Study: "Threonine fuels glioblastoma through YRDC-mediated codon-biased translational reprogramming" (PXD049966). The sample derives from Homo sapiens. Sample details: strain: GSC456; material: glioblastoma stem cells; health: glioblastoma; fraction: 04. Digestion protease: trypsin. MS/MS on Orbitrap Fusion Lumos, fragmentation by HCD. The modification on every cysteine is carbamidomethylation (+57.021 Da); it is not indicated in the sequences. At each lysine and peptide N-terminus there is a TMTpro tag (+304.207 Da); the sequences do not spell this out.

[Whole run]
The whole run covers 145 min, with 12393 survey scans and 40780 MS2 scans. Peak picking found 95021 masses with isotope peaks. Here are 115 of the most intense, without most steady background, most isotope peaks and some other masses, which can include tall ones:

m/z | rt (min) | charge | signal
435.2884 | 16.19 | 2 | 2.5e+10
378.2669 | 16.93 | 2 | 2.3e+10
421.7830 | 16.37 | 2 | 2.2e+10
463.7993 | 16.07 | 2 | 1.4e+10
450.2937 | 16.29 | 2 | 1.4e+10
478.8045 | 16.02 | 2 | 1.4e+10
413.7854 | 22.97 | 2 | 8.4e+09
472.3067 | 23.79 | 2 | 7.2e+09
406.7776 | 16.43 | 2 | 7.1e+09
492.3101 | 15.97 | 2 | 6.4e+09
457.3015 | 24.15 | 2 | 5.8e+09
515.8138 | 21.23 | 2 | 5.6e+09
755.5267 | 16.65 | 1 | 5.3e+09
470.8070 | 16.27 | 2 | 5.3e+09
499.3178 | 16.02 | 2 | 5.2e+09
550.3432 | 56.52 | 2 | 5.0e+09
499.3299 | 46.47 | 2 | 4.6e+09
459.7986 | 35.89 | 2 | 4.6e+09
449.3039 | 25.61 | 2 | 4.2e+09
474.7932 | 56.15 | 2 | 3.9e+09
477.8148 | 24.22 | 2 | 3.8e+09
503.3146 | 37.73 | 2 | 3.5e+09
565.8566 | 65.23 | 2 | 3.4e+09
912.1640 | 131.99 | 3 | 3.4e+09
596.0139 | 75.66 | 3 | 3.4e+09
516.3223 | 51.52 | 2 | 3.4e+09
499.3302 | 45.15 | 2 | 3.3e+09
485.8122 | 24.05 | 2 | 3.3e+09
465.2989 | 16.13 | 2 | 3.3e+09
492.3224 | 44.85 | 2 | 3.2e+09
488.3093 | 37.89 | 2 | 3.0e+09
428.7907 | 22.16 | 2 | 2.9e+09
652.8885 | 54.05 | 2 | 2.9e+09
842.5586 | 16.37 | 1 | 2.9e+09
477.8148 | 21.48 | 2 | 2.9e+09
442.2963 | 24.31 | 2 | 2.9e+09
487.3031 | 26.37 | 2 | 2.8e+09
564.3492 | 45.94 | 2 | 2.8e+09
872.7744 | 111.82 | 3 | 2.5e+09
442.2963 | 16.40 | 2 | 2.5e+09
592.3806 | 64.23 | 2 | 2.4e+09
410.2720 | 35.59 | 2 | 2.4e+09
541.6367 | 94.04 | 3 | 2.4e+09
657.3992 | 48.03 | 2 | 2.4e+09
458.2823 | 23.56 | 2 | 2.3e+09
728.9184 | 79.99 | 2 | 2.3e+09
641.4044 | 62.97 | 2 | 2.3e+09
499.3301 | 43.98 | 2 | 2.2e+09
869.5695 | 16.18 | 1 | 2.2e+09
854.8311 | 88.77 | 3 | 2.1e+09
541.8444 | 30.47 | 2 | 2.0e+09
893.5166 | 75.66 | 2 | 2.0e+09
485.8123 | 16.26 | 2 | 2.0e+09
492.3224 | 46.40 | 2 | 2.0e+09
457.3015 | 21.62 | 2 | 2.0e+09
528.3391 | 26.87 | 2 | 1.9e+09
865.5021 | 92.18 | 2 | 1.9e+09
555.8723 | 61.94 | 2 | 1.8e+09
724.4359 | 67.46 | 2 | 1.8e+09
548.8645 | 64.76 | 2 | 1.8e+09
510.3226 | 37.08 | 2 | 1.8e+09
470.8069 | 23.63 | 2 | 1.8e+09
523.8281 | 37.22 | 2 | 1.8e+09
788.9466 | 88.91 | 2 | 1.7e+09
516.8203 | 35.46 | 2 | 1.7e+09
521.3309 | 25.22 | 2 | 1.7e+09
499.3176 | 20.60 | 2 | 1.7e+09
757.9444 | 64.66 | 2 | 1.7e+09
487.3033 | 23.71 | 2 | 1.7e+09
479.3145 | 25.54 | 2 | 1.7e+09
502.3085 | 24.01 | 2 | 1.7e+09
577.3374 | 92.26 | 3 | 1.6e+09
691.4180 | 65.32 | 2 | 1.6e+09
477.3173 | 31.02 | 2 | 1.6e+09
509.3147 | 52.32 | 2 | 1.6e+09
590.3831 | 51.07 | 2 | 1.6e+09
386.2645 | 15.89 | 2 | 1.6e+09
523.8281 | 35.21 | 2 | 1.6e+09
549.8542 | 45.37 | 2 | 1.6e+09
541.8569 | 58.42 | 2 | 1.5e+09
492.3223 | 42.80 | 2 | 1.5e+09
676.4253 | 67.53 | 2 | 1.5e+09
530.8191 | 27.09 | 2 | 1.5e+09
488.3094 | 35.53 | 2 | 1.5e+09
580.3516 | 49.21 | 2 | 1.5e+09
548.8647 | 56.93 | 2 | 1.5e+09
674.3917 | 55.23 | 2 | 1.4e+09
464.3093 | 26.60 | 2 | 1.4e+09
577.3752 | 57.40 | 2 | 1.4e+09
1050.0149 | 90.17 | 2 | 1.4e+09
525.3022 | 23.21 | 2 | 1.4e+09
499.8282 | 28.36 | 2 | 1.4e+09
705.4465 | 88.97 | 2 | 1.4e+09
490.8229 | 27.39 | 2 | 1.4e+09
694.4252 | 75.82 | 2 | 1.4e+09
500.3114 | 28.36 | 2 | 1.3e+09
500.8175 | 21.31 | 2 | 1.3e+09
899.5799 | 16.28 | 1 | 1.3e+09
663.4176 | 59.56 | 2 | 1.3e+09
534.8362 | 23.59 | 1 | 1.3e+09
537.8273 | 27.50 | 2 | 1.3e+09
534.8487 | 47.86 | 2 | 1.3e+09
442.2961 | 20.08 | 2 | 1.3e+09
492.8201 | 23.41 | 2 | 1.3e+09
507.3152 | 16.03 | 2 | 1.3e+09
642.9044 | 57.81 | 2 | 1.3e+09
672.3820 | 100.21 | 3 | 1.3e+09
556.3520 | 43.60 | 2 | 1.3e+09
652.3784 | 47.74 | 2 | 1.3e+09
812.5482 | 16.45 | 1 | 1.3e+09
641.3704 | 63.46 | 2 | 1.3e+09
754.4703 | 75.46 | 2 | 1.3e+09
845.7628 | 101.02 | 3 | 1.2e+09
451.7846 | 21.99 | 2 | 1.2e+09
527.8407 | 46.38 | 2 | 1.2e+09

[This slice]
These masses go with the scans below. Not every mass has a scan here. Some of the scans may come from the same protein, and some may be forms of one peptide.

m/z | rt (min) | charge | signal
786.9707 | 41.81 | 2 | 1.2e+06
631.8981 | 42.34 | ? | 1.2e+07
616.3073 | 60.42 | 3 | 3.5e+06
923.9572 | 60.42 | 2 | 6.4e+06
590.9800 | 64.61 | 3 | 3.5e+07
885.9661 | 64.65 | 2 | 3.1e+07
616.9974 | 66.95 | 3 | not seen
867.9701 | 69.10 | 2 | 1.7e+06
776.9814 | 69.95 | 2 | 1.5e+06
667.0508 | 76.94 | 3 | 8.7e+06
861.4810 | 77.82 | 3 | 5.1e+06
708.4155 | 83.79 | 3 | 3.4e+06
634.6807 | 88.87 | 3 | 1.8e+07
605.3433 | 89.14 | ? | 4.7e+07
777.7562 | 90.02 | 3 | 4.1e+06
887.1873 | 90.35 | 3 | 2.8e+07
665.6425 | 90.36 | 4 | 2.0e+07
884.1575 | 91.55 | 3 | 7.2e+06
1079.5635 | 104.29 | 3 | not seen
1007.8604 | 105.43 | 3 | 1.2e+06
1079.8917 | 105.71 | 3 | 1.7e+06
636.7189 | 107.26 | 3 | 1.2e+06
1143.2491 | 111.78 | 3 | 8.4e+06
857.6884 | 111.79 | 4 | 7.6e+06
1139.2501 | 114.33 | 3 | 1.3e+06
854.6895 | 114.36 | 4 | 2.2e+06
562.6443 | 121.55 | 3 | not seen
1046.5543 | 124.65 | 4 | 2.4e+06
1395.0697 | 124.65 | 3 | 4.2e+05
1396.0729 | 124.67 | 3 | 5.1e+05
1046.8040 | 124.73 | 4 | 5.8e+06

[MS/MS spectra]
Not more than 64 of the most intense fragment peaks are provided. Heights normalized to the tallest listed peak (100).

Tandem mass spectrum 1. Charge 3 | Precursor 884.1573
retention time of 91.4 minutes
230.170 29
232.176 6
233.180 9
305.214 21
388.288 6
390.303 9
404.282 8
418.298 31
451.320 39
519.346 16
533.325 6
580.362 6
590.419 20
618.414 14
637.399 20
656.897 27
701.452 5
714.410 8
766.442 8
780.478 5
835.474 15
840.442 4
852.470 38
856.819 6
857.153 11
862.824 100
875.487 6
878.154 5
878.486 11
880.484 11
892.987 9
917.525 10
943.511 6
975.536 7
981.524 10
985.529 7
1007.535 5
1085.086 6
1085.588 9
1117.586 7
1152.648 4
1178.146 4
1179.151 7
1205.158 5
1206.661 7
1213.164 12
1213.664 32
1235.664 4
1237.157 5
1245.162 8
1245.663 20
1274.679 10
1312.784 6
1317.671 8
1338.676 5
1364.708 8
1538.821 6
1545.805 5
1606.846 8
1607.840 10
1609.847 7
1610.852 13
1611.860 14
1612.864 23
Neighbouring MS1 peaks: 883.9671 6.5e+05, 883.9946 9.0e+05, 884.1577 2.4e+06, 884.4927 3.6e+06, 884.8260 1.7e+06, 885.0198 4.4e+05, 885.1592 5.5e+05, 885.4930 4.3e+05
Interpretation: LTVM[Oxidation]TDLEDKNEWK - confident, 99%
Explained peaks: {"cleaved tag": 305.214, "a1": 390.303, "b1": 418.298, "y1": 451.320, "b2": 519.346, "a3": 590.419, "b3": 618.414, "y2": 637.399, "y5(2+)": 656.897, "b4-64": 701.452, "y6(2+)": 714.410, "y3": 766.442, "y8(2+)": 835.474, "prec-64(3+)": 862.824, "prec-18(3+)": 878.154, "prec-17(3+)": 878.486, "y4": 880.484, "y9(2+)": 892.987, "b6-64": 917.525, "y10(2+)": 943.511, "b6": 981.524, "b12(2+)": 1007.535, "b9-64": 1274.679, "y5": 1312.784, "b9": 1338.676}

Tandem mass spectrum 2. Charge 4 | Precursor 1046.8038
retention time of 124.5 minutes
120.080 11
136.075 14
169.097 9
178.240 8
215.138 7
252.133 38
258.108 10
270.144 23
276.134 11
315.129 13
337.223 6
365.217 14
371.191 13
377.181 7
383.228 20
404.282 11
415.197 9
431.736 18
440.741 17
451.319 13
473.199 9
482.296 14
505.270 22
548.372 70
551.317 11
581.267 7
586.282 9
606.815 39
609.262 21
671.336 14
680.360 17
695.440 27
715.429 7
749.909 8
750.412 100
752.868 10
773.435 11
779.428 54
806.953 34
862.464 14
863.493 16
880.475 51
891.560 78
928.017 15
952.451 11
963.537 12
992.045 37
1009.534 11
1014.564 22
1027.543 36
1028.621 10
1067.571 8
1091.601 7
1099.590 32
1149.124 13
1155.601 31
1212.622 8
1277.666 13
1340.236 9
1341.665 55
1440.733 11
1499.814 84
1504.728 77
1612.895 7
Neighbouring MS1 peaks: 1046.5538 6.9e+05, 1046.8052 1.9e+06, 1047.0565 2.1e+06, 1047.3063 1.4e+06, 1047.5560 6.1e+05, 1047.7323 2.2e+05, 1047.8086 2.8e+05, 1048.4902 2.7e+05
Interpretation: VM[Oxidation]EVTFQGEYPATLVSQGAEIIPSGTEHPVFPK isolated at M+1 - confident, 99%
Explained peaks: {"imm(F)": 120.080, "imm(Y)": 136.075, "internal PA": 169.097, "internal TL": 215.138, "internal PAT-18": 252.133, "internal GAE": 258.108, "internal PAT": 270.144, "internal FQ": 276.134, "internal QGE": 315.129, "internal GAEI": 371.191, "internal TFQ": 377.181, "internal PATL": 383.228, "b1": 404.282, "y1": 451.319, "internal PATLV": 482.296, "y2": 548.372, "b2": 551.317, "internal PSGTEH": 609.262, "b3": 680.360, "y3": 695.440, "b4-64": 715.429, "y11(2+)": 750.412, "b4": 779.428, "y12(2+)": 806.953, "b5-18": 862.464, "y13(2+)": 863.493, "b5": 880.475, "y5": 891.560, "y14(2+)": 928.017, "y15(2+)": 963.537, "y16(2+)": 992.045, "b6-18": 1009.534, "b6": 1027.543, "y6": 1028.621, "b7-64": 1091.601, "y18(2+)": 1099.590, "y19(2+)": 1149.124, "b7": 1155.601, "b8": 1212.622, "b9-64": 1277.666, "y23(2+)": 1340.236, "b9": 1341.665, "b10-64": 1440.733, "y11": 1499.814, "b10": 1504.728, "y12": 1612.895}

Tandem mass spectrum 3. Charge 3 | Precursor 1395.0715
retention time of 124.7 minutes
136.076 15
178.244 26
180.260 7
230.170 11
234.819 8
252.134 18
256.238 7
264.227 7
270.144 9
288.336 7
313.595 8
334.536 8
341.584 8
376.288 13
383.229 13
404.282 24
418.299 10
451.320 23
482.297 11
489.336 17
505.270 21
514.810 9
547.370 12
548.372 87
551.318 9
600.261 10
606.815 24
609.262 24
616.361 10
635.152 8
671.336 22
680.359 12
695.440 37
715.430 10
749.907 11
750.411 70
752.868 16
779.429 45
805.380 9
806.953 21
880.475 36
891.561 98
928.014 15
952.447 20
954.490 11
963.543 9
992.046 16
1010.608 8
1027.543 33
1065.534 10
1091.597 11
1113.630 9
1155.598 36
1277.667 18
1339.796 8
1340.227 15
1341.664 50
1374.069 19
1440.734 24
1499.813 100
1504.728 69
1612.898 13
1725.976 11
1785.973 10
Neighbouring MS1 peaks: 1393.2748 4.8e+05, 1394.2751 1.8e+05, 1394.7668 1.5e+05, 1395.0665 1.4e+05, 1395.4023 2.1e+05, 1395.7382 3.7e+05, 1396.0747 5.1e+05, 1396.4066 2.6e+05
Interpretation: VM[Oxidation]EVTFQGEYPATLVSQGAEIIPSGTEHPVFPK - confident, 99%
Explained peaks: {"imm(Y)": 136.076, "internal PAT-18": 252.134, "internal PAT": 270.144, "a1": 376.288, "internal PATL": 383.229, "b1": 404.282, "y1": 451.320, "internal PATLV": 482.297, "y6(2+)": 514.810, "y2": 548.372, "b2": 551.318, "internal PSGTEH": 609.262, "b3-64": 616.361, "b3": 680.359, "y3": 695.440, "b4-64": 715.430, "y11(2+)": 750.411, "b4": 779.429, "y12(2+)": 806.953, "b5": 880.475, "y5": 891.561, "y14(2+)": 928.014, "y15(2+)": 963.543, "y16(2+)": 992.046, "b6": 1027.543, "b7-64": 1091.597, "b7": 1155.598, "b9-64": 1277.667, "y23(2+)": 1340.227, "b9": 1341.664, "b10-64": 1440.734, "y11": 1499.813, "b10": 1504.728, "y12": 1612.898, "y13": 1725.976}

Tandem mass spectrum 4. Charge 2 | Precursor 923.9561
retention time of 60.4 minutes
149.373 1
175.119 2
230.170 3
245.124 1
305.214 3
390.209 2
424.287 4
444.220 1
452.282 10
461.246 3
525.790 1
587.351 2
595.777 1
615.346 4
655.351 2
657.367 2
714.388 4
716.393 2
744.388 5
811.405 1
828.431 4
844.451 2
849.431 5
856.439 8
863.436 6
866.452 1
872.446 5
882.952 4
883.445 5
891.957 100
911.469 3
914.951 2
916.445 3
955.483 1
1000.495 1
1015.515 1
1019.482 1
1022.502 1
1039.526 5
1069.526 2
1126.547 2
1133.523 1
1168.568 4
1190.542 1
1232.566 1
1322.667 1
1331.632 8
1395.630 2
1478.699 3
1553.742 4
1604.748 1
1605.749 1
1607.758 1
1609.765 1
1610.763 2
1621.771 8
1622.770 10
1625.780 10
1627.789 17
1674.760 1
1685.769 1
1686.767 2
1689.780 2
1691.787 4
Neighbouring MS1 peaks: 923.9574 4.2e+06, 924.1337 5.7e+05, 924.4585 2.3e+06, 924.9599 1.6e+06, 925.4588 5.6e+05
Interpretation: FYEQM[Oxidation]NGPVAGASR - confident, 99%
Explained peaks: {"y1": 175.119, "y2-17": 245.124, "cleaved tag": 305.214, "y4": 390.209, "a1": 424.287, "y5-17": 444.220, "b1": 452.282, "y5": 461.246, "a2": 587.351, "b2": 615.346, "y7": 657.367, "y8": 714.388, "a3": 716.393, "b3": 744.388, "y9-17": 811.405, "y9": 828.431, "a4": 844.451, "b4": 872.446, "prec-64(2+)": 891.957, "y10-64": 911.469, "prec-18(2+)": 914.951, "b5-64": 955.483, "b5": 1019.482, "y11-64": 1039.526, "b6-64": 1069.526, "b7-64": 1126.547, "b6": 1133.523, "y12-64": 1168.568, "b7": 1190.542, "y12": 1232.566, "b9-64": 1322.667, "y13-64": 1331.632, "y13": 1395.630}

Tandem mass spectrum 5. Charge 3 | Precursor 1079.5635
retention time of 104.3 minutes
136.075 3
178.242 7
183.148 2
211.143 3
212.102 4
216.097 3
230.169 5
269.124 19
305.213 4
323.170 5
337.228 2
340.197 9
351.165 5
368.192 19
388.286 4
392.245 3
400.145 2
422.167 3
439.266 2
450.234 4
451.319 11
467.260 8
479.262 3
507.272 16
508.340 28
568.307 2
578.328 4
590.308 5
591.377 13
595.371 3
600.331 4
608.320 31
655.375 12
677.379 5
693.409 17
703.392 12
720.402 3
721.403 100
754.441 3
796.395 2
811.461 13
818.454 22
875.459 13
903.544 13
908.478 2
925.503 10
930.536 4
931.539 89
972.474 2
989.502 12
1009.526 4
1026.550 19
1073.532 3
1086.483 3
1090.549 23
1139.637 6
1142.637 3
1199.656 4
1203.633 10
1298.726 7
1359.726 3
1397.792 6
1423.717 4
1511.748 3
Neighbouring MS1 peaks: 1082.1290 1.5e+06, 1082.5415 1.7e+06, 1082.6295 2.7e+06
Interpretation: SDTIPIPNGVVTNNSGYITNGYM[Oxidation]GK - confident, 99%
Explained peaks: {"imm(Y)": 136.075, "internal IP-28": 183.148, "internal IP": 211.143, "internal PN": 212.102, "internal TN": 216.097, "internal PNG": 269.124, "cleaved tag": 305.213, "internal PNGV": 368.192, "b1": 392.245, "internal NSGY": 422.167, "y1": 451.319, "internal PNGVV": 467.260, "internal PIPNG": 479.262, "b2": 507.272, "y2": 508.340, "internal PNGVVT": 568.307, "internal PIPNGV": 578.328, "b3-18": 590.308, "y3-64": 591.377, "b3": 608.320, "y3": 655.375, "a4": 693.409, "b4-18": 703.392, "b4": 721.403, "y4-64": 754.441, "y5-64": 811.461, "b5": 818.454, "y5": 875.459, "a6": 903.544, "y6-64": 925.503, "b6": 931.539, "y6-17": 972.474, "y6": 989.502, "y7-64": 1026.550, "y7-17": 1073.532, "y7": 1090.549, "y8-64": 1139.637, "b8": 1142.637, "b9": 1199.656, "y8": 1203.633, "b10": 1298.726, "y10-64": 1359.726, "b11": 1397.792, "y10": 1423.717}

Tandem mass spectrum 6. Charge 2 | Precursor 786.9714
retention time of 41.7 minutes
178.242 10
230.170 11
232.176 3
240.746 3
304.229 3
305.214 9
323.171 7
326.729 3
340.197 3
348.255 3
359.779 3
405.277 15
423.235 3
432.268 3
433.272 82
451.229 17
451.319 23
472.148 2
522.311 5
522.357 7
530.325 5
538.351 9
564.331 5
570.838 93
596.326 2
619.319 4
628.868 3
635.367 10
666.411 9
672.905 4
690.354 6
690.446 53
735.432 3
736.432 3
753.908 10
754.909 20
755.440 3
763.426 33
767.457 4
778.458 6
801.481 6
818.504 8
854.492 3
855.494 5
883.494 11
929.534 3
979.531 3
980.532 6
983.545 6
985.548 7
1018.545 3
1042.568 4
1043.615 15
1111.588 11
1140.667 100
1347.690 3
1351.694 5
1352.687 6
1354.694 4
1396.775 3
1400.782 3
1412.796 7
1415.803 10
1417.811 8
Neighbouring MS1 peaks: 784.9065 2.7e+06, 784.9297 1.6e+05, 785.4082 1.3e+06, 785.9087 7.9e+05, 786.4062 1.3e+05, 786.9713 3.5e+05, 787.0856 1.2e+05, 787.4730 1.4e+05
Interpretation: QPPQQPAAK - confident, 99%
Explained peaks: {"cleaved tag": 305.214, "internal PPQ": 323.171, "a1": 405.277, "b1": 433.272, "internal PPQQ": 451.229, "y1": 451.319, "y7(2+)": 522.311, "y2": 522.357, "b2": 530.325, "y8(2+)": 570.838, "internal PPQQPA": 619.319, "y4": 690.446, "b4": 755.440, "prec-17(2+)": 778.458, "y5-17": 801.481, "y5": 818.504, "a5": 855.494, "b5": 883.494, "y6-17": 929.534, "y7": 1043.615, "y8": 1140.667}

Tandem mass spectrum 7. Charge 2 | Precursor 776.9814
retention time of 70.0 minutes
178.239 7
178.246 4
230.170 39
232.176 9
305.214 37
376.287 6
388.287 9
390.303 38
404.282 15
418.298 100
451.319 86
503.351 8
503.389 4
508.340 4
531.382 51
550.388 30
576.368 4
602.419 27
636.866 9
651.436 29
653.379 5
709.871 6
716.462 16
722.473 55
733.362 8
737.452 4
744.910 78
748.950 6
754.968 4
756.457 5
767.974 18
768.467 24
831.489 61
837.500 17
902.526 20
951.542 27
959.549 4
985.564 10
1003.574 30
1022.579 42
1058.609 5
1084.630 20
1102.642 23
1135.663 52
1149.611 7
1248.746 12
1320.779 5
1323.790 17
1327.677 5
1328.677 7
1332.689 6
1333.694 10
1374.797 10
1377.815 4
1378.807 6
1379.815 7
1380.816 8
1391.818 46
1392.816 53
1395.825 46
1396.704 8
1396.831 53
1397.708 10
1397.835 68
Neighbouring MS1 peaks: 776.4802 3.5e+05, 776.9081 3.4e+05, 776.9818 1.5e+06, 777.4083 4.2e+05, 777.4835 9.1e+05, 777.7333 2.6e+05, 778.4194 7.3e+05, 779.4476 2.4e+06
Interpretation: IIANDATVK - confident, 99%
Explained peaks: {"cleaved tag": 305.214, "a1": 390.303, "b1": 418.298, "y1": 451.319, "a2": 503.389, "b2": 531.382, "y2": 550.388, "b3": 602.419, "y3": 651.436, "b4": 716.462, "y4": 722.473, "prec-18(2+)": 767.974, "prec-17(2+)": 768.467, "b5": 831.489, "y5": 837.500, "b6": 902.526, "y6": 951.542, "b7-18": 985.564, "b7": 1003.574, "y7": 1022.579, "b8-18": 1084.630, "b8": 1102.642, "y8": 1135.663}

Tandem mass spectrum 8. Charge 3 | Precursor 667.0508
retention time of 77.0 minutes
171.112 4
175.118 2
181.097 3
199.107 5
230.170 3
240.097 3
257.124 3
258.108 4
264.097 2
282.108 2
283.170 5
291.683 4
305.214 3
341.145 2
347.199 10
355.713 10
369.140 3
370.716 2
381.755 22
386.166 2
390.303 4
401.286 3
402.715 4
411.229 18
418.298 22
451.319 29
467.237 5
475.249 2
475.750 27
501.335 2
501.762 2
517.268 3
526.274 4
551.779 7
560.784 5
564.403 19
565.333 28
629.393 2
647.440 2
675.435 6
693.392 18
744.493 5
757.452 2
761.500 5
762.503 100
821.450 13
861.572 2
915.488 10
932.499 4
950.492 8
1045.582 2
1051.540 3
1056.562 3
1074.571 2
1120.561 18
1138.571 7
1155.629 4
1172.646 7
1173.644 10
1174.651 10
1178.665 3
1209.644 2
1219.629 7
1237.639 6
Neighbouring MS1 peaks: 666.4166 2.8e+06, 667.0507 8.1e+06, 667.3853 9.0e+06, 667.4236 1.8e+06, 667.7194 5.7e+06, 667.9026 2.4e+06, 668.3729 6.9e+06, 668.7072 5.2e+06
Interpretation: IM[Oxidation]QQETSVPTLK - confident, 99%
Explained peaks: {"internal PT-28": 171.112, "internal PT-18": 181.097, "internal PT": 199.107, "internal QE-18": 240.097, "internal QQ": 257.124, "internal QE": 258.108, "cleaved tag": 305.214, "y4(2+)": 381.755, "internal QQE": 386.166, "a1": 390.303, "b1": 418.298, "y1": 451.319, "b2-64": 501.335, "y2": 564.403, "b2": 565.333, "b3-64": 629.393, "y3-18": 647.440, "b3": 693.392, "y4-18": 744.493, "b4-64": 757.452, "y4": 762.503, "b4": 821.450, "y5": 861.572, "b5": 950.492, "b6": 1051.540, "b7-64": 1074.571, "b7-18": 1120.561, "b7": 1138.571, "b8-64": 1173.644, "b8-64 isotope": 1174.651, "a8": 1209.644, "b8-18": 1219.629, "b8": 1237.639}

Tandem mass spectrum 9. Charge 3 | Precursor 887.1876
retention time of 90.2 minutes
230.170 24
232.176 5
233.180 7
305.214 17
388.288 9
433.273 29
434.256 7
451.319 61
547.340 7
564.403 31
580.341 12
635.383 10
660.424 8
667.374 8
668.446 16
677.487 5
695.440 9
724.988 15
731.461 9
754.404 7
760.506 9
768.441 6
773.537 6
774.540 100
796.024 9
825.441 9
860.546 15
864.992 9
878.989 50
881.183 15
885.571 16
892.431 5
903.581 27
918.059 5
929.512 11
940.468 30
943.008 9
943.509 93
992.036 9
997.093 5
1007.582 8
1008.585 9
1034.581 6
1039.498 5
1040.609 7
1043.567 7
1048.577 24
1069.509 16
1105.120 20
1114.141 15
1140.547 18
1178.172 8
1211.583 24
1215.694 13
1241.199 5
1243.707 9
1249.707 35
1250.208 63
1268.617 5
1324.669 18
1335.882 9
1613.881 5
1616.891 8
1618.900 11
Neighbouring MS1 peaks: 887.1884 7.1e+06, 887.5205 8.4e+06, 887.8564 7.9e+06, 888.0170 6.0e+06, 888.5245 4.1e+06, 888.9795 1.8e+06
Interpretation: QFSSADEAALKEPIIK - confident, 99%
Explained peaks: {"cleaved tag": 305.214, "b1": 433.273, "y1": 451.319, "y2": 564.403, "b2": 580.341, "b3": 667.374, "y6(2+)": 668.446, "y3": 677.487, "y7(2+)": 724.988, "b4": 754.404, "y8(2+)": 760.506, "y4": 774.540, "y9(2+)": 796.024, "b5": 825.441, "y10(2+)": 860.546, "b11(2+)": 878.989, "prec-18(3+)": 881.183, "y5-18": 885.571, "y5": 903.581, "y11(2+)": 918.059, "b6": 940.468, "b12(2+)": 943.509, "b13(2+)": 992.036, "y13(2+)": 997.093, "y14(2+)": 1040.609, "b14(2+)": 1048.577, "b7": 1069.509, "b15(2+)": 1105.120, "y15(2+)": 1114.141, "b8": 1140.547, "b9": 1211.583, "b10": 1324.669, "y6": 1335.882}
Probable co-eluting peptide: ELLAFQTSEK [z=2] - b2 547.340, b3 660.424, b4 731.461, y4 768.441, y6 1043.567

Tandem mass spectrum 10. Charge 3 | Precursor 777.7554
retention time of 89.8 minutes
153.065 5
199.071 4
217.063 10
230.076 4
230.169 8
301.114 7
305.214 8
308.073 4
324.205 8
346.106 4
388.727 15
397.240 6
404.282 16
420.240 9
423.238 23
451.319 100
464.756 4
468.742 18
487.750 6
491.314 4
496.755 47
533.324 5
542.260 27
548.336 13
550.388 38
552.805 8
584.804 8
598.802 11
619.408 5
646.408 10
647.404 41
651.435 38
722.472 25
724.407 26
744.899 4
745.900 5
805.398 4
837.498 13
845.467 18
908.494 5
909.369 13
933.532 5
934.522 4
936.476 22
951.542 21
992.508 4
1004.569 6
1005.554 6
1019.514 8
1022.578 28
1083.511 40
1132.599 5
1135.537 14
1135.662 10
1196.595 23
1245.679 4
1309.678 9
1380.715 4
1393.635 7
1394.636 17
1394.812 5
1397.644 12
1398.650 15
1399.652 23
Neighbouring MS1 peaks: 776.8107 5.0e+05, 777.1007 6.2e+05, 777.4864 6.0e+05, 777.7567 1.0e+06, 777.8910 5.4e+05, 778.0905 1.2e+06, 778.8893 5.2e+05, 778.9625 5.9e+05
Relative to scan 7, this peptide measures about 778.30 Da heavier. Recurring here: that scan's y1, y2, y3, y4, y5, y6, y7 and y8. Shifted by that mass: that scan's b1 to 1196.595 (b8 here), b2 to 1309.678 (b9 here), b3 to 1380.715 (b10 here).
Interpretation: VSGVECM[Oxidation]IIANDATVK - confident, 99%
Explained peaks: {"internal ND": 230.076, "internal AND": 301.114, "cleaved tag": 305.214, "internal CM[Oxidation]": 308.073, "b1": 404.282, "y1": 451.319, "b2": 491.314, "b3": 548.336, "y2": 550.388, "a4": 619.408, "b4": 647.404, "y3": 651.435, "y4": 722.472, "y5": 837.498, "y6-18": 933.532, "y6-17": 934.522, "b6": 936.476, "y6": 951.542, "y7-18": 1004.569, "y7-17": 1005.554, "b7-64": 1019.514, "y7": 1022.578, "b7": 1083.511, "b8-64": 1132.599, "y8": 1135.662, "b8": 1196.595, "b9-64": 1245.679, "b9": 1309.678, "b10": 1380.715}

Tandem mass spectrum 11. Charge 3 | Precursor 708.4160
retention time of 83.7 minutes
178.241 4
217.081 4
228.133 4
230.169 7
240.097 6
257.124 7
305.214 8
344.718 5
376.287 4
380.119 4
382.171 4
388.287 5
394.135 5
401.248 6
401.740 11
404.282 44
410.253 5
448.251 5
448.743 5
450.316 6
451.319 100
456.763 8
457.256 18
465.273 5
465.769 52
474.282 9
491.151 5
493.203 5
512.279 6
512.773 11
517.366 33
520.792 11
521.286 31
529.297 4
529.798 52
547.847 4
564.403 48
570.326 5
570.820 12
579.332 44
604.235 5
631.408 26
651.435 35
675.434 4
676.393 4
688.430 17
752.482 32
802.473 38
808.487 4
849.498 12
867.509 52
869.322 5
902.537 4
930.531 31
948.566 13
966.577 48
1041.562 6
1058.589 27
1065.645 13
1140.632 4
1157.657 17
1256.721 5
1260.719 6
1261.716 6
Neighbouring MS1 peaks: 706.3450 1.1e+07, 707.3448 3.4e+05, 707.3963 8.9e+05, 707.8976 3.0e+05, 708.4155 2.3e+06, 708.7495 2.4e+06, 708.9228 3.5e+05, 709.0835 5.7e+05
Interpretation: VLNGNQQVVDTSLK - confident, 99%
Explained peaks: {"internal DT": 217.081, "internal LN": 228.133, "internal QQ": 257.124, "cleaved tag": 305.214, "a1": 376.287, "b1": 404.282, "y1": 451.319, "b2": 517.366, "y2": 564.403, "b3": 631.408, "y3": 651.435, "b4": 688.430, "y4": 752.482, "b5": 802.473, "y5-18": 849.498, "y5": 867.509, "a6": 902.537, "b6": 930.531, "y6-18": 948.566, "y6": 966.577, "b7-17": 1041.562, "b7": 1058.589, "y7": 1065.645, "b8-17": 1140.632, "b8": 1157.657, "b9": 1256.721}

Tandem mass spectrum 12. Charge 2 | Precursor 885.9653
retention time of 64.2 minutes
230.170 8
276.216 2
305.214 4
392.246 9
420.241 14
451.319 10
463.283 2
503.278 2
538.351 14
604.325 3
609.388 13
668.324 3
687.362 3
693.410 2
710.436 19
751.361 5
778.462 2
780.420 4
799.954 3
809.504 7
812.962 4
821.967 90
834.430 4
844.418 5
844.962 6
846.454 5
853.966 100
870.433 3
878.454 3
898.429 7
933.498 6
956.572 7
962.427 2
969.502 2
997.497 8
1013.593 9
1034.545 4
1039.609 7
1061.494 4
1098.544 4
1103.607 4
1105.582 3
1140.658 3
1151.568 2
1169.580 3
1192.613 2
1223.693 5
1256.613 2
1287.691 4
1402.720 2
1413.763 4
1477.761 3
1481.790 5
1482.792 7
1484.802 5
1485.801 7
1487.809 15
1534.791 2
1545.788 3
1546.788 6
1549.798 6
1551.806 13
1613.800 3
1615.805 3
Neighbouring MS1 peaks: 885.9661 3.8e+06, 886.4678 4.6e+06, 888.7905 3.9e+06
Interpretation: DM[Oxidation]TM[Oxidation]FVTASK - confident, 99%
Explained peaks: {"cleaved tag": 305.214, "a1": 392.246, "b1": 420.241, "y1": 451.319, "b2-64": 503.278, "y2": 538.351, "b3-64": 604.325, "y3": 609.388, "b3": 668.324, "y4-17": 693.410, "y4": 710.436, "b4-64": 751.361, "y5": 809.504, "prec-64(2+)": 853.966, "b5-64": 898.429, "y6": 956.572, "b5": 962.427, "b6-64": 997.497, "y7-64": 1039.609, "b6": 1061.494, "b7-64": 1098.544, "y7": 1103.607, "y8-64": 1140.658, "b8-64": 1169.580, "b9-64": 1256.613, "y9-64": 1287.691}

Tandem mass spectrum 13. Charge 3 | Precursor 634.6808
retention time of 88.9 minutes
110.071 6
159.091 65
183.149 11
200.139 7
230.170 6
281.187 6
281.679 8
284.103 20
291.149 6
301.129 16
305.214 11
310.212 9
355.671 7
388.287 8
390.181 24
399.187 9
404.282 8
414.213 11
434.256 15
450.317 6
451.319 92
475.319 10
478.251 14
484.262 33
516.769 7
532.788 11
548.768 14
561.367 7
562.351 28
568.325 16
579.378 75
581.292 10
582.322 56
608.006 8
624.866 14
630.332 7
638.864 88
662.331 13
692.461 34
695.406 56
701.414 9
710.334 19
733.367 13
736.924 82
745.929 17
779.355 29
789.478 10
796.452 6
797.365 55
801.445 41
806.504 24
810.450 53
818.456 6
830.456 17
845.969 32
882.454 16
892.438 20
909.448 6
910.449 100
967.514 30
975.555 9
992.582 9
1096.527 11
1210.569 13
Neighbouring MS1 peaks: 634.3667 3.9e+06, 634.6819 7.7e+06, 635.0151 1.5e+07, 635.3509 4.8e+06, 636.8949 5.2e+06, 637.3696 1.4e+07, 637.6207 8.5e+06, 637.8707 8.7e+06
Interpretation: EM[Oxidation]ESIWNLQK - confident, 99%
Explained peaks: {"imm(W)": 159.091, "y2-17(2+)": 281.679, "internal WN": 301.129, "cleaved tag": 305.214, "internal IWN": 414.213, "b1": 434.256, "y1": 451.319, "y2-18": 561.367, "y2-17": 562.351, "y2": 579.378, "b2": 581.292, "y3": 692.461, "b3": 710.334, "b4-64": 733.367, "b4-18": 779.355, "y4-17": 789.478, "b4": 797.365, "y4": 806.504, "a5": 882.454, "b5-18": 892.438, "b5": 910.449, "y5-17": 975.555, "y5": 992.582, "b6": 1096.527, "b7": 1210.569}

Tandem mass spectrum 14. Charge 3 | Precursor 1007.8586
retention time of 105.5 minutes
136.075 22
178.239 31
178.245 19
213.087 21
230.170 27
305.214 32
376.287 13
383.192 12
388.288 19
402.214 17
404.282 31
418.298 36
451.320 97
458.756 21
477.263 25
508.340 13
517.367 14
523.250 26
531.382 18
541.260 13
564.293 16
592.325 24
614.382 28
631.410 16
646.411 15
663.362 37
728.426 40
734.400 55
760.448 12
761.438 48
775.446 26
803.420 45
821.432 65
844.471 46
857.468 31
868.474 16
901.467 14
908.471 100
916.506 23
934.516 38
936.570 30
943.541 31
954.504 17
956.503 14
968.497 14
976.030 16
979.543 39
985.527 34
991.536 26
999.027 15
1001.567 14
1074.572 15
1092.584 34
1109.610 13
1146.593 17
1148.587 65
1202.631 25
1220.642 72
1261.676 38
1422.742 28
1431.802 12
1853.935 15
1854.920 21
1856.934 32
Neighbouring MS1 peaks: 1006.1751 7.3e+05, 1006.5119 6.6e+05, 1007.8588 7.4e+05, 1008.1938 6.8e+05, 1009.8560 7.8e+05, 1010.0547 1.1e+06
Interpretation: GDSVASLGTQPDLGSALYQENYK - confident, 99%
Explained peaks: {"imm(Y)": 136.075, "internal PD": 213.087, "cleaved tag": 305.214, "internal PDLG": 383.192, "y1": 451.320, "b2": 477.263, "internal PDLGSA": 541.260, "b3": 564.293, "y2": 614.382, "b4": 663.362, "y3": 728.426, "b5": 734.400, "b6-18": 803.420, "b6": 821.432, "y4": 857.468, "y13(2+)": 901.467, "b7-18": 916.506, "b7": 934.516, "y5-17": 968.497, "y5": 985.527, "b8": 991.536, "b9-18": 1074.572, "b9": 1092.584, "y6": 1148.587, "b10-18": 1202.631, "b10": 1220.642, "y7": 1261.676}

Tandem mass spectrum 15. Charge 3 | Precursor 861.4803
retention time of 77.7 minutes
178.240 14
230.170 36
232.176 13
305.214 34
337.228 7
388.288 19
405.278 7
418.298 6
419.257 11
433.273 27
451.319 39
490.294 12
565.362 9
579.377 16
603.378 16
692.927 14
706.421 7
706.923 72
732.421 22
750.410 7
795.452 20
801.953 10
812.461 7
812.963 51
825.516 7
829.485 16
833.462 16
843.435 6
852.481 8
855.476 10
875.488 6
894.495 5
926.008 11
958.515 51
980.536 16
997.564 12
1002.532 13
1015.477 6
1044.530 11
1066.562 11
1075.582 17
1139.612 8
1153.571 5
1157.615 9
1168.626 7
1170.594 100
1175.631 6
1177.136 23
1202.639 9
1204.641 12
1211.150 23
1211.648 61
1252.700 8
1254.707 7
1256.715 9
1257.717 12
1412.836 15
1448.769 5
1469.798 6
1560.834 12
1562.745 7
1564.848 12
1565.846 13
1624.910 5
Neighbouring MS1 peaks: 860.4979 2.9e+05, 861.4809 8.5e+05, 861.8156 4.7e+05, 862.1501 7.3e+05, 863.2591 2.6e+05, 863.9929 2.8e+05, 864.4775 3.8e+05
Interpretation: QGLETFKPDYSEQK - confident, 99%
Explained peaks: {"cleaved tag": 305.214, "a1": 405.278, "b1": 433.273, "y1": 451.319, "b2": 490.294, "y2": 579.377, "b3": 603.378, "b7(2+)": 706.923, "b4": 732.421, "y4": 795.452, "y8(2+)": 801.953, "b9(2+)": 812.963, "b5": 833.462, "prec-18(3+)": 855.476, "y9(2+)": 875.488, "b10(2+)": 894.495, "y10(2+)": 926.008, "y5": 958.515, "b6": 980.536, "b12(2+)": 1002.532, "b13(2+)": 1066.562, "y13(2+)": 1075.582, "y7-17": 1153.571, "y7": 1170.594, "b7": 1412.836, "b9": 1624.910}

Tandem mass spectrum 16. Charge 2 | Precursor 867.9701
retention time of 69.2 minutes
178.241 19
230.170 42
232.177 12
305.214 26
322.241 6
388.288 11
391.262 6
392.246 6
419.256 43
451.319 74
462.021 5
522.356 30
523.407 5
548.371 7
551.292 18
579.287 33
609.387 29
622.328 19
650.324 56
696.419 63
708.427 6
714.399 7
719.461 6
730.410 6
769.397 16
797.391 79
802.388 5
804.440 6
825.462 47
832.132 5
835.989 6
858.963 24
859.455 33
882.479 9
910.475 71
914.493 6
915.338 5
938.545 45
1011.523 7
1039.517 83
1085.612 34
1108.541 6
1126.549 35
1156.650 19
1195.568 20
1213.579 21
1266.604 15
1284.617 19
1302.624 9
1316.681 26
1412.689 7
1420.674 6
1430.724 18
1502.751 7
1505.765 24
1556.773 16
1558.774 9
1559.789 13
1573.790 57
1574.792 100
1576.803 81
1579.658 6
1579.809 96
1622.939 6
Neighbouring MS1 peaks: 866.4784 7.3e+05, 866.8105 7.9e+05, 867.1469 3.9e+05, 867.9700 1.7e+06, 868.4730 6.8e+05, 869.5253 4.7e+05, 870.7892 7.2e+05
Interpretation: NCAFLESSAK - confident, 99%
Explained peaks: {"cleaved tag": 305.214, "a1": 391.262, "b1": 419.256, "y1": 451.319, "y2": 522.356, "a2": 551.292, "b2": 579.287, "y3": 609.387, "a3": 622.328, "b3": 650.324, "y4": 696.419, "a4": 769.397, "b4": 797.391, "y5": 825.462, "prec-18(2+)": 858.963, "prec-17(2+)": 859.455, "a5": 882.479, "b5": 910.475, "y6": 938.545, "a6": 1011.523, "b6": 1039.517, "y7": 1085.612, "b7-18": 1108.541, "b7": 1126.549, "y8": 1156.650, "b8-18": 1195.568, "b8": 1213.579, "b9-18": 1266.604, "b9": 1284.617, "y9": 1316.681}

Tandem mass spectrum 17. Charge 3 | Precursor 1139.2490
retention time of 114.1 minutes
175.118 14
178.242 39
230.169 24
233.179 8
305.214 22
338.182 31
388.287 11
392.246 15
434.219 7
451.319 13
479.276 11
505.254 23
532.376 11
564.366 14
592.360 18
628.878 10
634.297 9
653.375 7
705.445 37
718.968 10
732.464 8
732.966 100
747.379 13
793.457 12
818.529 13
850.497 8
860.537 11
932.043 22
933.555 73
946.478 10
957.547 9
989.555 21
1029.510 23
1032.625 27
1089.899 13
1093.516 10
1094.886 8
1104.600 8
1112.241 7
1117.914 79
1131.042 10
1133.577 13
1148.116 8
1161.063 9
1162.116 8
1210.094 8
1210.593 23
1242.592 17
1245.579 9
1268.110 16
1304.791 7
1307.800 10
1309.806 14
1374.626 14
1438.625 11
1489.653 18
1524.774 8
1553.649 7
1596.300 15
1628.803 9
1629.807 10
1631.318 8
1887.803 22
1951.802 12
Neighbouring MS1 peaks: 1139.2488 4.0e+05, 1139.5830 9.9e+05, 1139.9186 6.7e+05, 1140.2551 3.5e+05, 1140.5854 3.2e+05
Interpretation: SSILLDVKPWDDETDM[Oxidation]AQLEACVR - confident, 99%
Explained peaks: {"y1": 175.118, "cleaved tag": 305.214, "b1": 392.246, "y3": 434.219, "b2": 479.276, "y4": 505.254, "internal VK": 532.376, "a3": 564.366, "b3": 592.360, "y5": 634.297, "b4": 705.445, "b8(2+)": 732.966, "y6": 747.379, "b5": 818.529, "b11(2+)": 932.043, "b6": 933.555, "y8": 946.478, "b12(2+)": 989.555, "y9-64": 1029.510, "b7": 1032.625, "y9": 1093.516, "b14(2+)": 1104.600, "prec-64(3+)": 1117.914, "prec-17(3+)": 1133.577, "b15(2+)": 1162.116, "y11-64": 1245.579, "y12-64": 1374.626, "y12": 1438.625, "y13-64": 1489.653, "y13": 1553.649, "y16-64": 1887.803, "y16": 1951.802}

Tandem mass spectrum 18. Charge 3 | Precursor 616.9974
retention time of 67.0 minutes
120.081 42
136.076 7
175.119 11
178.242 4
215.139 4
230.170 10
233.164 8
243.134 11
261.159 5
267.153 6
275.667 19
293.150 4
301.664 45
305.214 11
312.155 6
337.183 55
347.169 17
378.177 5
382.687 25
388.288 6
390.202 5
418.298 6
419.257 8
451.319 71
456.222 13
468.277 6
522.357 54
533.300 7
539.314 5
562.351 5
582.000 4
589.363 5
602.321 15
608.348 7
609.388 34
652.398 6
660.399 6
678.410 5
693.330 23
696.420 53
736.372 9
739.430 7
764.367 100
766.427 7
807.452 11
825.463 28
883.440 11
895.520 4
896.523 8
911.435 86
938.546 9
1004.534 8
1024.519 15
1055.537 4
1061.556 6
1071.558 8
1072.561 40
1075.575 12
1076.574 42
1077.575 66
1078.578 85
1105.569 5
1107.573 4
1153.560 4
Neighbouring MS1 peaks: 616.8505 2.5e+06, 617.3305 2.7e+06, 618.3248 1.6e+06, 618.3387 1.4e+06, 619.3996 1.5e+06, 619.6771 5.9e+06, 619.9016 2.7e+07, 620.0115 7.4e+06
Relative to scan 16, the neutral mass is about 114.04 Da heavier. Shared peaks include that scan's b1, y1, y2, y3, y4, y5 and y6. Moved by the same mass: scan 16's b2 to 693.330 (b3 here), b3 to 764.367 (b4 here), b4 to 911.435 (b5 here), b5 to 1024.519 (b6 here), b6 to 1153.560 (b7 here).
Interpretation: NNCAFLESSAK - confident, 99%
Explained peaks: {"imm(F)": 120.081, "internal LE-28": 215.139, "internal FL-28": 233.164, "internal LE": 243.134, "internal FL": 261.159, "cleaved tag": 305.214, "internal FLE": 390.202, "b1": 419.257, "y1": 451.319, "y2": 522.357, "b2": 533.300, "y3": 609.388, "y4-18": 678.410, "b3": 693.330, "y4": 696.420, "a4": 736.372, "b4": 764.367, "y5-18": 807.452, "y5": 825.463, "a5": 883.440, "b5": 911.435, "y6": 938.546, "b6": 1024.519, "b7": 1153.560}

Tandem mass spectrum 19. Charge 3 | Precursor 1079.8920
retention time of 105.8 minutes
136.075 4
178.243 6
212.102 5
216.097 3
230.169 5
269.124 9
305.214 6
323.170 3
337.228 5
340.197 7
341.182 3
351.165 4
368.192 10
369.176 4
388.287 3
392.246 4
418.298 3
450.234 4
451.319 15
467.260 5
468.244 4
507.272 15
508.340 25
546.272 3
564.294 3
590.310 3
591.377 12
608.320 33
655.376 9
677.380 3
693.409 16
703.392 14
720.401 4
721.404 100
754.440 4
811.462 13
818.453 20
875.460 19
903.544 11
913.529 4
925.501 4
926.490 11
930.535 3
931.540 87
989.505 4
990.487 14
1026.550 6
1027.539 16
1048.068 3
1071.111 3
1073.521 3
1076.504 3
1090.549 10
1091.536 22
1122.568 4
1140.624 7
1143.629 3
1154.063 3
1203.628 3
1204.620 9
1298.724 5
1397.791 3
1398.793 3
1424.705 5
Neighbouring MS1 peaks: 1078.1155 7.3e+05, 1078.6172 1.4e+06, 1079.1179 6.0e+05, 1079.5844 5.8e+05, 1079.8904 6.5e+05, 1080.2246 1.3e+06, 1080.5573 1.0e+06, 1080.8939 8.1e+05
Compared with scan 5, this peptide measures about 0.99 Da heavier. Shared peaks include that scan's b5, b6, b10, b11, y1, y2, y3 and y5. Shifted by that mass: scan 5's y6 to 990.487, y7 to 1091.536, y8 to 1204.620, y10 to 1424.705.
Interpretation: SDTIPIPNGVVTNNSGYITN[Deamidated]GYM[Oxidation]GK - confident, 98%
Explained peaks: {"imm(Y)": 136.075, "internal PN": 212.102, "internal TN": 216.097, "internal PNG": 269.124, "cleaved tag": 305.214, "internal PNGV": 368.192, "b1": 392.246, "y1": 451.319, "internal PNGVV": 467.260, "b2": 507.272, "y2": 508.340, "y7(2+)": 546.272, "b3-18": 590.310, "y3-64": 591.377, "b3": 608.320, "y3": 655.376, "a4": 693.409, "b4-18": 703.392, "b4": 721.404, "y4-64": 754.440, "y5-64": 811.462, "b5": 818.453, "y5": 875.460, "a6": 903.544, "b6-18": 913.529, "y6-64": 926.490, "b6": 931.540, "y6": 990.487, "y7-64": 1027.539, "y7-18": 1073.521, "y7": 1091.536, "y8-64": 1140.624, "y19(2+)": 1154.063, "y8": 1204.620, "b10": 1298.724, "b11": 1397.791, "b11 isotope": 1398.793, "y10": 1424.705}

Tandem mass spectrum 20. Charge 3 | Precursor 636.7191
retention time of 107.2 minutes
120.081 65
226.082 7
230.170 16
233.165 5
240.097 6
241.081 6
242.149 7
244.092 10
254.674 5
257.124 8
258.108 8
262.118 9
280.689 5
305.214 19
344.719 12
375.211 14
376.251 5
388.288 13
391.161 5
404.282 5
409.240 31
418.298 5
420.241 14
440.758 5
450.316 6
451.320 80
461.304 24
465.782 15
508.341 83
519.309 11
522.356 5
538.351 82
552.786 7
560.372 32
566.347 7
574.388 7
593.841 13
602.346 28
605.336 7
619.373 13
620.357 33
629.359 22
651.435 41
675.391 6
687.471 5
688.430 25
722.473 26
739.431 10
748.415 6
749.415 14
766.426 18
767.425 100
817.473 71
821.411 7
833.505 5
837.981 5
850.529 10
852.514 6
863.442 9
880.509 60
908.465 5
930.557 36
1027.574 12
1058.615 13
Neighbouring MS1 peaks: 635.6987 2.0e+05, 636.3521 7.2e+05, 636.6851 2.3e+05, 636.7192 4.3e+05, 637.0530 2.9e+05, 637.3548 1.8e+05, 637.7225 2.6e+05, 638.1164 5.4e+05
Interpretation: GVVQELQQAISK - confident, 99%
Explained peaks: {"cleaved tag": 305.214, "y1": 451.320, "b2": 461.304, "y2": 538.351, "b3": 560.372, "y8-17(2+)": 602.346, "y3": 651.435, "b4": 688.430, "y4": 722.473, "b5": 817.473, "y5-17": 833.505, "y5": 850.529, "b6": 930.557, "b7": 1058.615}
Probable co-eluting peptide: DVTFLFNEEGK [z=3] - y2 508.341, b2 519.309, b3 620.357, y4 766.426, b4 767.425, b5 880.509, b6 1027.574

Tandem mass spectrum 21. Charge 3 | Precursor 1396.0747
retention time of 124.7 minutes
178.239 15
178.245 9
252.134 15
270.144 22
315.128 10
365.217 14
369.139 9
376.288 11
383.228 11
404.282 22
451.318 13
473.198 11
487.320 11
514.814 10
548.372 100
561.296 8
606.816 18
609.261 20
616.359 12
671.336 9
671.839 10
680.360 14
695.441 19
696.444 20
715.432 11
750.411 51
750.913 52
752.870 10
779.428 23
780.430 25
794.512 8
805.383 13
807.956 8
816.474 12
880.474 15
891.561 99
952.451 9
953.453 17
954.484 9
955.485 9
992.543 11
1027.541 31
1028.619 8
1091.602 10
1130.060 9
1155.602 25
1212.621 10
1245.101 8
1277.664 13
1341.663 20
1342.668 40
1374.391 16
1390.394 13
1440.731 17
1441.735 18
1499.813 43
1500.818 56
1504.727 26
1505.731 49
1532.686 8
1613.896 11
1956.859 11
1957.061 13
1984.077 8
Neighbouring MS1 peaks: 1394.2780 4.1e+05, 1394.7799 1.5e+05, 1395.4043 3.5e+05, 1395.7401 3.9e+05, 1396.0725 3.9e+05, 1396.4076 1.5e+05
Interpretation: VM[Oxidation]EVTFQGEYPATLVSQGAEIIPSGTEHPVFPK isolated at M+3 - confident, 98%
Explained peaks: {"internal PAT-18": 252.134, "internal PAT": 270.144, "internal QGE": 315.128, "a1": 376.288, "internal PATL": 383.228, "b1": 404.282, "y1": 451.318, "b2-64": 487.320, "y6(2+)": 514.814, "y2": 548.372, "internal PSGTEH": 609.261, "b3-64": 616.359, "b3": 680.360, "y3": 695.441, "y3 isotope": 696.444, "b4-64": 715.432, "y11(2+)": 750.411, "y11(2+) isotope": 750.913, "b4": 779.428, "b4 isotope": 780.430, "y4": 794.512, "b5-64": 816.474, "b5": 880.474, "y5": 891.561, "b6": 1027.541, "y6": 1028.619, "b7-64": 1091.602, "b7": 1155.602, "b8": 1212.621, "b9-64": 1277.664, "b9": 1341.663, "b9 isotope": 1342.668, "b10-64": 1440.731, "b10-64 isotope": 1441.735, "y11": 1499.813, "y11 isotope": 1500.818, "b10": 1504.727, "b10 isotope": 1505.731}

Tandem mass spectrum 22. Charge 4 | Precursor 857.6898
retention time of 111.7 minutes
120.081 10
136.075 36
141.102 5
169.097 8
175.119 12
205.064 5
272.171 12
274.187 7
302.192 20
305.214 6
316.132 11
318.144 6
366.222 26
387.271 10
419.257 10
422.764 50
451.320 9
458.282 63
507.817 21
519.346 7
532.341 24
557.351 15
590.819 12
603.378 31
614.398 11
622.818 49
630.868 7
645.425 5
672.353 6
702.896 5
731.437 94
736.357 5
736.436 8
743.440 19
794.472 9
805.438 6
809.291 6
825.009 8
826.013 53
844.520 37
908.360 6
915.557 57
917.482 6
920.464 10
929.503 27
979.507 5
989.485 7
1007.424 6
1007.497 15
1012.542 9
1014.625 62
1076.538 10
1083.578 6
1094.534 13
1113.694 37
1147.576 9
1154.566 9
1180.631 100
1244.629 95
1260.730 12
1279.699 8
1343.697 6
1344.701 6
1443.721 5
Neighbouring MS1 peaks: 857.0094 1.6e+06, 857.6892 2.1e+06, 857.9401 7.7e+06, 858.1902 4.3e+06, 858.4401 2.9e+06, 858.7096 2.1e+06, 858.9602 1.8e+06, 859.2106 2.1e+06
Interpretation: NIAQIAVVM[Oxidation]GSCTAGGAYVPAM[Oxidation]ADENIIVR - confident, 99%
Explained peaks: {"imm(Y)": 136.075, "internal PA-28": 141.102, "internal PA": 169.097, "y1": 175.119, "internal M[Oxidation]G": 205.064, "y2": 274.187, "cleaved tag": 305.214, "internal PAM[Oxidation]": 316.132, "y3": 387.271, "b1": 419.257, "b2": 532.341, "y11-64(2+)": 590.819, "b3": 603.378, "y5": 614.398, "y11(2+)": 622.818, "y12(2+)": 672.353, "b4": 731.437, "y6": 743.440, "b5": 844.520, "b6": 915.557, "y8": 929.503, "y9-64": 1012.542, "b7": 1014.625, "y9": 1076.538, "y10-64": 1083.578, "b8": 1113.694, "y10": 1147.576, "y11-64": 1180.631, "y11": 1244.629, "b9": 1260.730, "y12-64": 1279.699, "y12": 1343.697, "y12 isotope": 1344.701}

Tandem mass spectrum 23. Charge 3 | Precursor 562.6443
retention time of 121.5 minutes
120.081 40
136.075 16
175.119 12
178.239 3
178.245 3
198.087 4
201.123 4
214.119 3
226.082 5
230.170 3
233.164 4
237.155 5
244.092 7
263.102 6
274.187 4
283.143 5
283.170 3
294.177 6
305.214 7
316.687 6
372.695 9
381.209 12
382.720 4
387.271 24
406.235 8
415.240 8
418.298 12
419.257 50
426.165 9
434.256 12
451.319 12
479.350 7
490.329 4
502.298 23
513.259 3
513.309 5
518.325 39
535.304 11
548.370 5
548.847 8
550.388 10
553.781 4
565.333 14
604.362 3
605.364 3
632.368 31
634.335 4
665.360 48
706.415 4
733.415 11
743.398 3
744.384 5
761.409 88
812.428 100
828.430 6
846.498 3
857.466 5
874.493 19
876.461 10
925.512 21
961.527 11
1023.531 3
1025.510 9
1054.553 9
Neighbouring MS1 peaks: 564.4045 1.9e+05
Interpretation: NVNEIFYDLVR - confident, 99%
Explained peaks: {"imm(F)": 120.081, "imm(Y)": 136.075, "y1": 175.119, "internal VN": 214.119, "internal NE-18": 226.082, "internal NE": 244.092, "y2": 274.187, "cleaved tag": 305.214, "y3": 387.271, "b1": 419.257, "internal FYD": 426.165, "a2": 490.329, "y4": 502.298, "b2": 518.325, "b3": 632.368, "y10(2+)": 634.335, "y5": 665.360, "a4": 733.415, "b4-18": 743.398, "b4-17": 744.384, "b4": 761.409, "y6": 812.428, "a5": 846.498, "b5-17": 857.466, "b5": 874.493, "y7": 925.512, "y8": 1054.553}

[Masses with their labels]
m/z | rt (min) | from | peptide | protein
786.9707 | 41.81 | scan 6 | QPPQQPAAK | CCDC86
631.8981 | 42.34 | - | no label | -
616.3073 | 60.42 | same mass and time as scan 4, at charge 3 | FYEQM[Oxidation]NGPVAGASR | EEF1D
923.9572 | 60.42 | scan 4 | FYEQM[Oxidation]NGPVAGASR | EEF1D
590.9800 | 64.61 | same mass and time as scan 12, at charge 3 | DM[Oxidation]TM[Oxidation]FVTASK | EIF3I
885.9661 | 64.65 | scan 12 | DM[Oxidation]TM[Oxidation]FVTASK | EIF3I
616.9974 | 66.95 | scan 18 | NNCAFLESSAK | RAP1B (or a close relative)
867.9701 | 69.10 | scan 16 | NCAFLESSAK | RAP1B (or a close relative)
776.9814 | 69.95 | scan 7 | IIANDATVK | MCCC2
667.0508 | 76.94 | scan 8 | IM[Oxidation]QQETSVPTLK | NUFIP2
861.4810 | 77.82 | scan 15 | QGLETFKPDYSEQK | NUFIP2
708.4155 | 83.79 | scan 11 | VLNGNQQVVDTSLK | NUFIP2
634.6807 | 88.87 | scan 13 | EM[Oxidation]ESIWNLQK | NUFIP2
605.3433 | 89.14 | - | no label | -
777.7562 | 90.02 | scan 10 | VSGVECM[Oxidation]IIANDATVK | MCCC2
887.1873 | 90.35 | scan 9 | QFSSADEAALKEPIIK | MCCC2
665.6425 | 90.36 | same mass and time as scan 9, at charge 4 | QFSSADEAALKEPIIK | MCCC2
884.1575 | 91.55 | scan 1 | LTVM[Oxidation]TDLEDKNEWK | LMAN2
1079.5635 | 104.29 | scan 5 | SDTIPIPNGVVTNNSGYITNGYM[Oxidation]GK | NUFIP2
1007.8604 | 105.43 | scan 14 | GDSVASLGTQPDLGSALYQENYK | MCCC2
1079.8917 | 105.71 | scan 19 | SDTIPIPNGVVTNNSGYITN[Deamidated]GYM[Oxidation]GK | NUFIP2
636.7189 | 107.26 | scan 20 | GVVQELQQAISK | EEF1D
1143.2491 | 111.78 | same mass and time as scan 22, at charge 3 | NIAQIAVVM[Oxidation]GSCTAGGAYVPAM[Oxidation]ADENIIVR | MCCC2
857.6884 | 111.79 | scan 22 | NIAQIAVVM[Oxidation]GSCTAGGAYVPAM[Oxidation]ADENIIVR | MCCC2
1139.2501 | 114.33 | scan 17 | SSILLDVKPWDDETDM[Oxidation]AQLEACVR | EEF1D
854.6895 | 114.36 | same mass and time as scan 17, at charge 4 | SSILLDVKPWDDETDM[Oxidation]AQLEACVR | EEF1D
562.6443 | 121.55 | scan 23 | NVNEIFYDLVR | RAP1B (or a close relative)
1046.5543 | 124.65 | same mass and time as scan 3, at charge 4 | VM[Oxidation]EVTFQGEYPATLVSQGAEIIPSGTEHPVFPK | NUFIP2
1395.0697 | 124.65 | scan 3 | VM[Oxidation]EVTFQGEYPATLVSQGAEIIPSGTEHPVFPK | NUFIP2
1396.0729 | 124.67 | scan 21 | VM[Oxidation]EVTFQGEYPATLVSQGAEIIPSGTEHPVFPK isolated at M+3 | NUFIP2
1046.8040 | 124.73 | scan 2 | VM[Oxidation]EVTFQGEYPATLVSQGAEIIPSGTEHPVFPK isolated at M+1 | NUFIP2

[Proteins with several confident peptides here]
- Scans 2, 3, 5, 8, 11, 13, 15, 19 and 21: 6 peptides of FMR1-interacting protein NUFIP2 (NUFIP2, Q7Z417). These scans cover residues 123-136, 181-205, 244-269, 531-563 and 668-677 of its 695 residues.
- Scans 4, 17 and 20: 3 peptides of Elongation factor 1-delta (EEF1D, P29692). These scans cover residues 25-38, 96-107 and 196-219 of its 281 residues.
- Scans 7, 9, 10, 14 and 22: 5 peptides of Methylcrotonoyl-CoA carboxylase beta chain, mitochondrial (MCCC2, Q9HCC0). These scans cover residues 25-47, 126-141, 205-234 and 496-511 of its 563 residues.
- Scans 16, 18 and 23: 3 peptides of Ras-related protein Rap-1b (RAP1B, P61224). These scans cover residues 139-149 and 153-163 of its 184 residues. Each could also come from a close relative.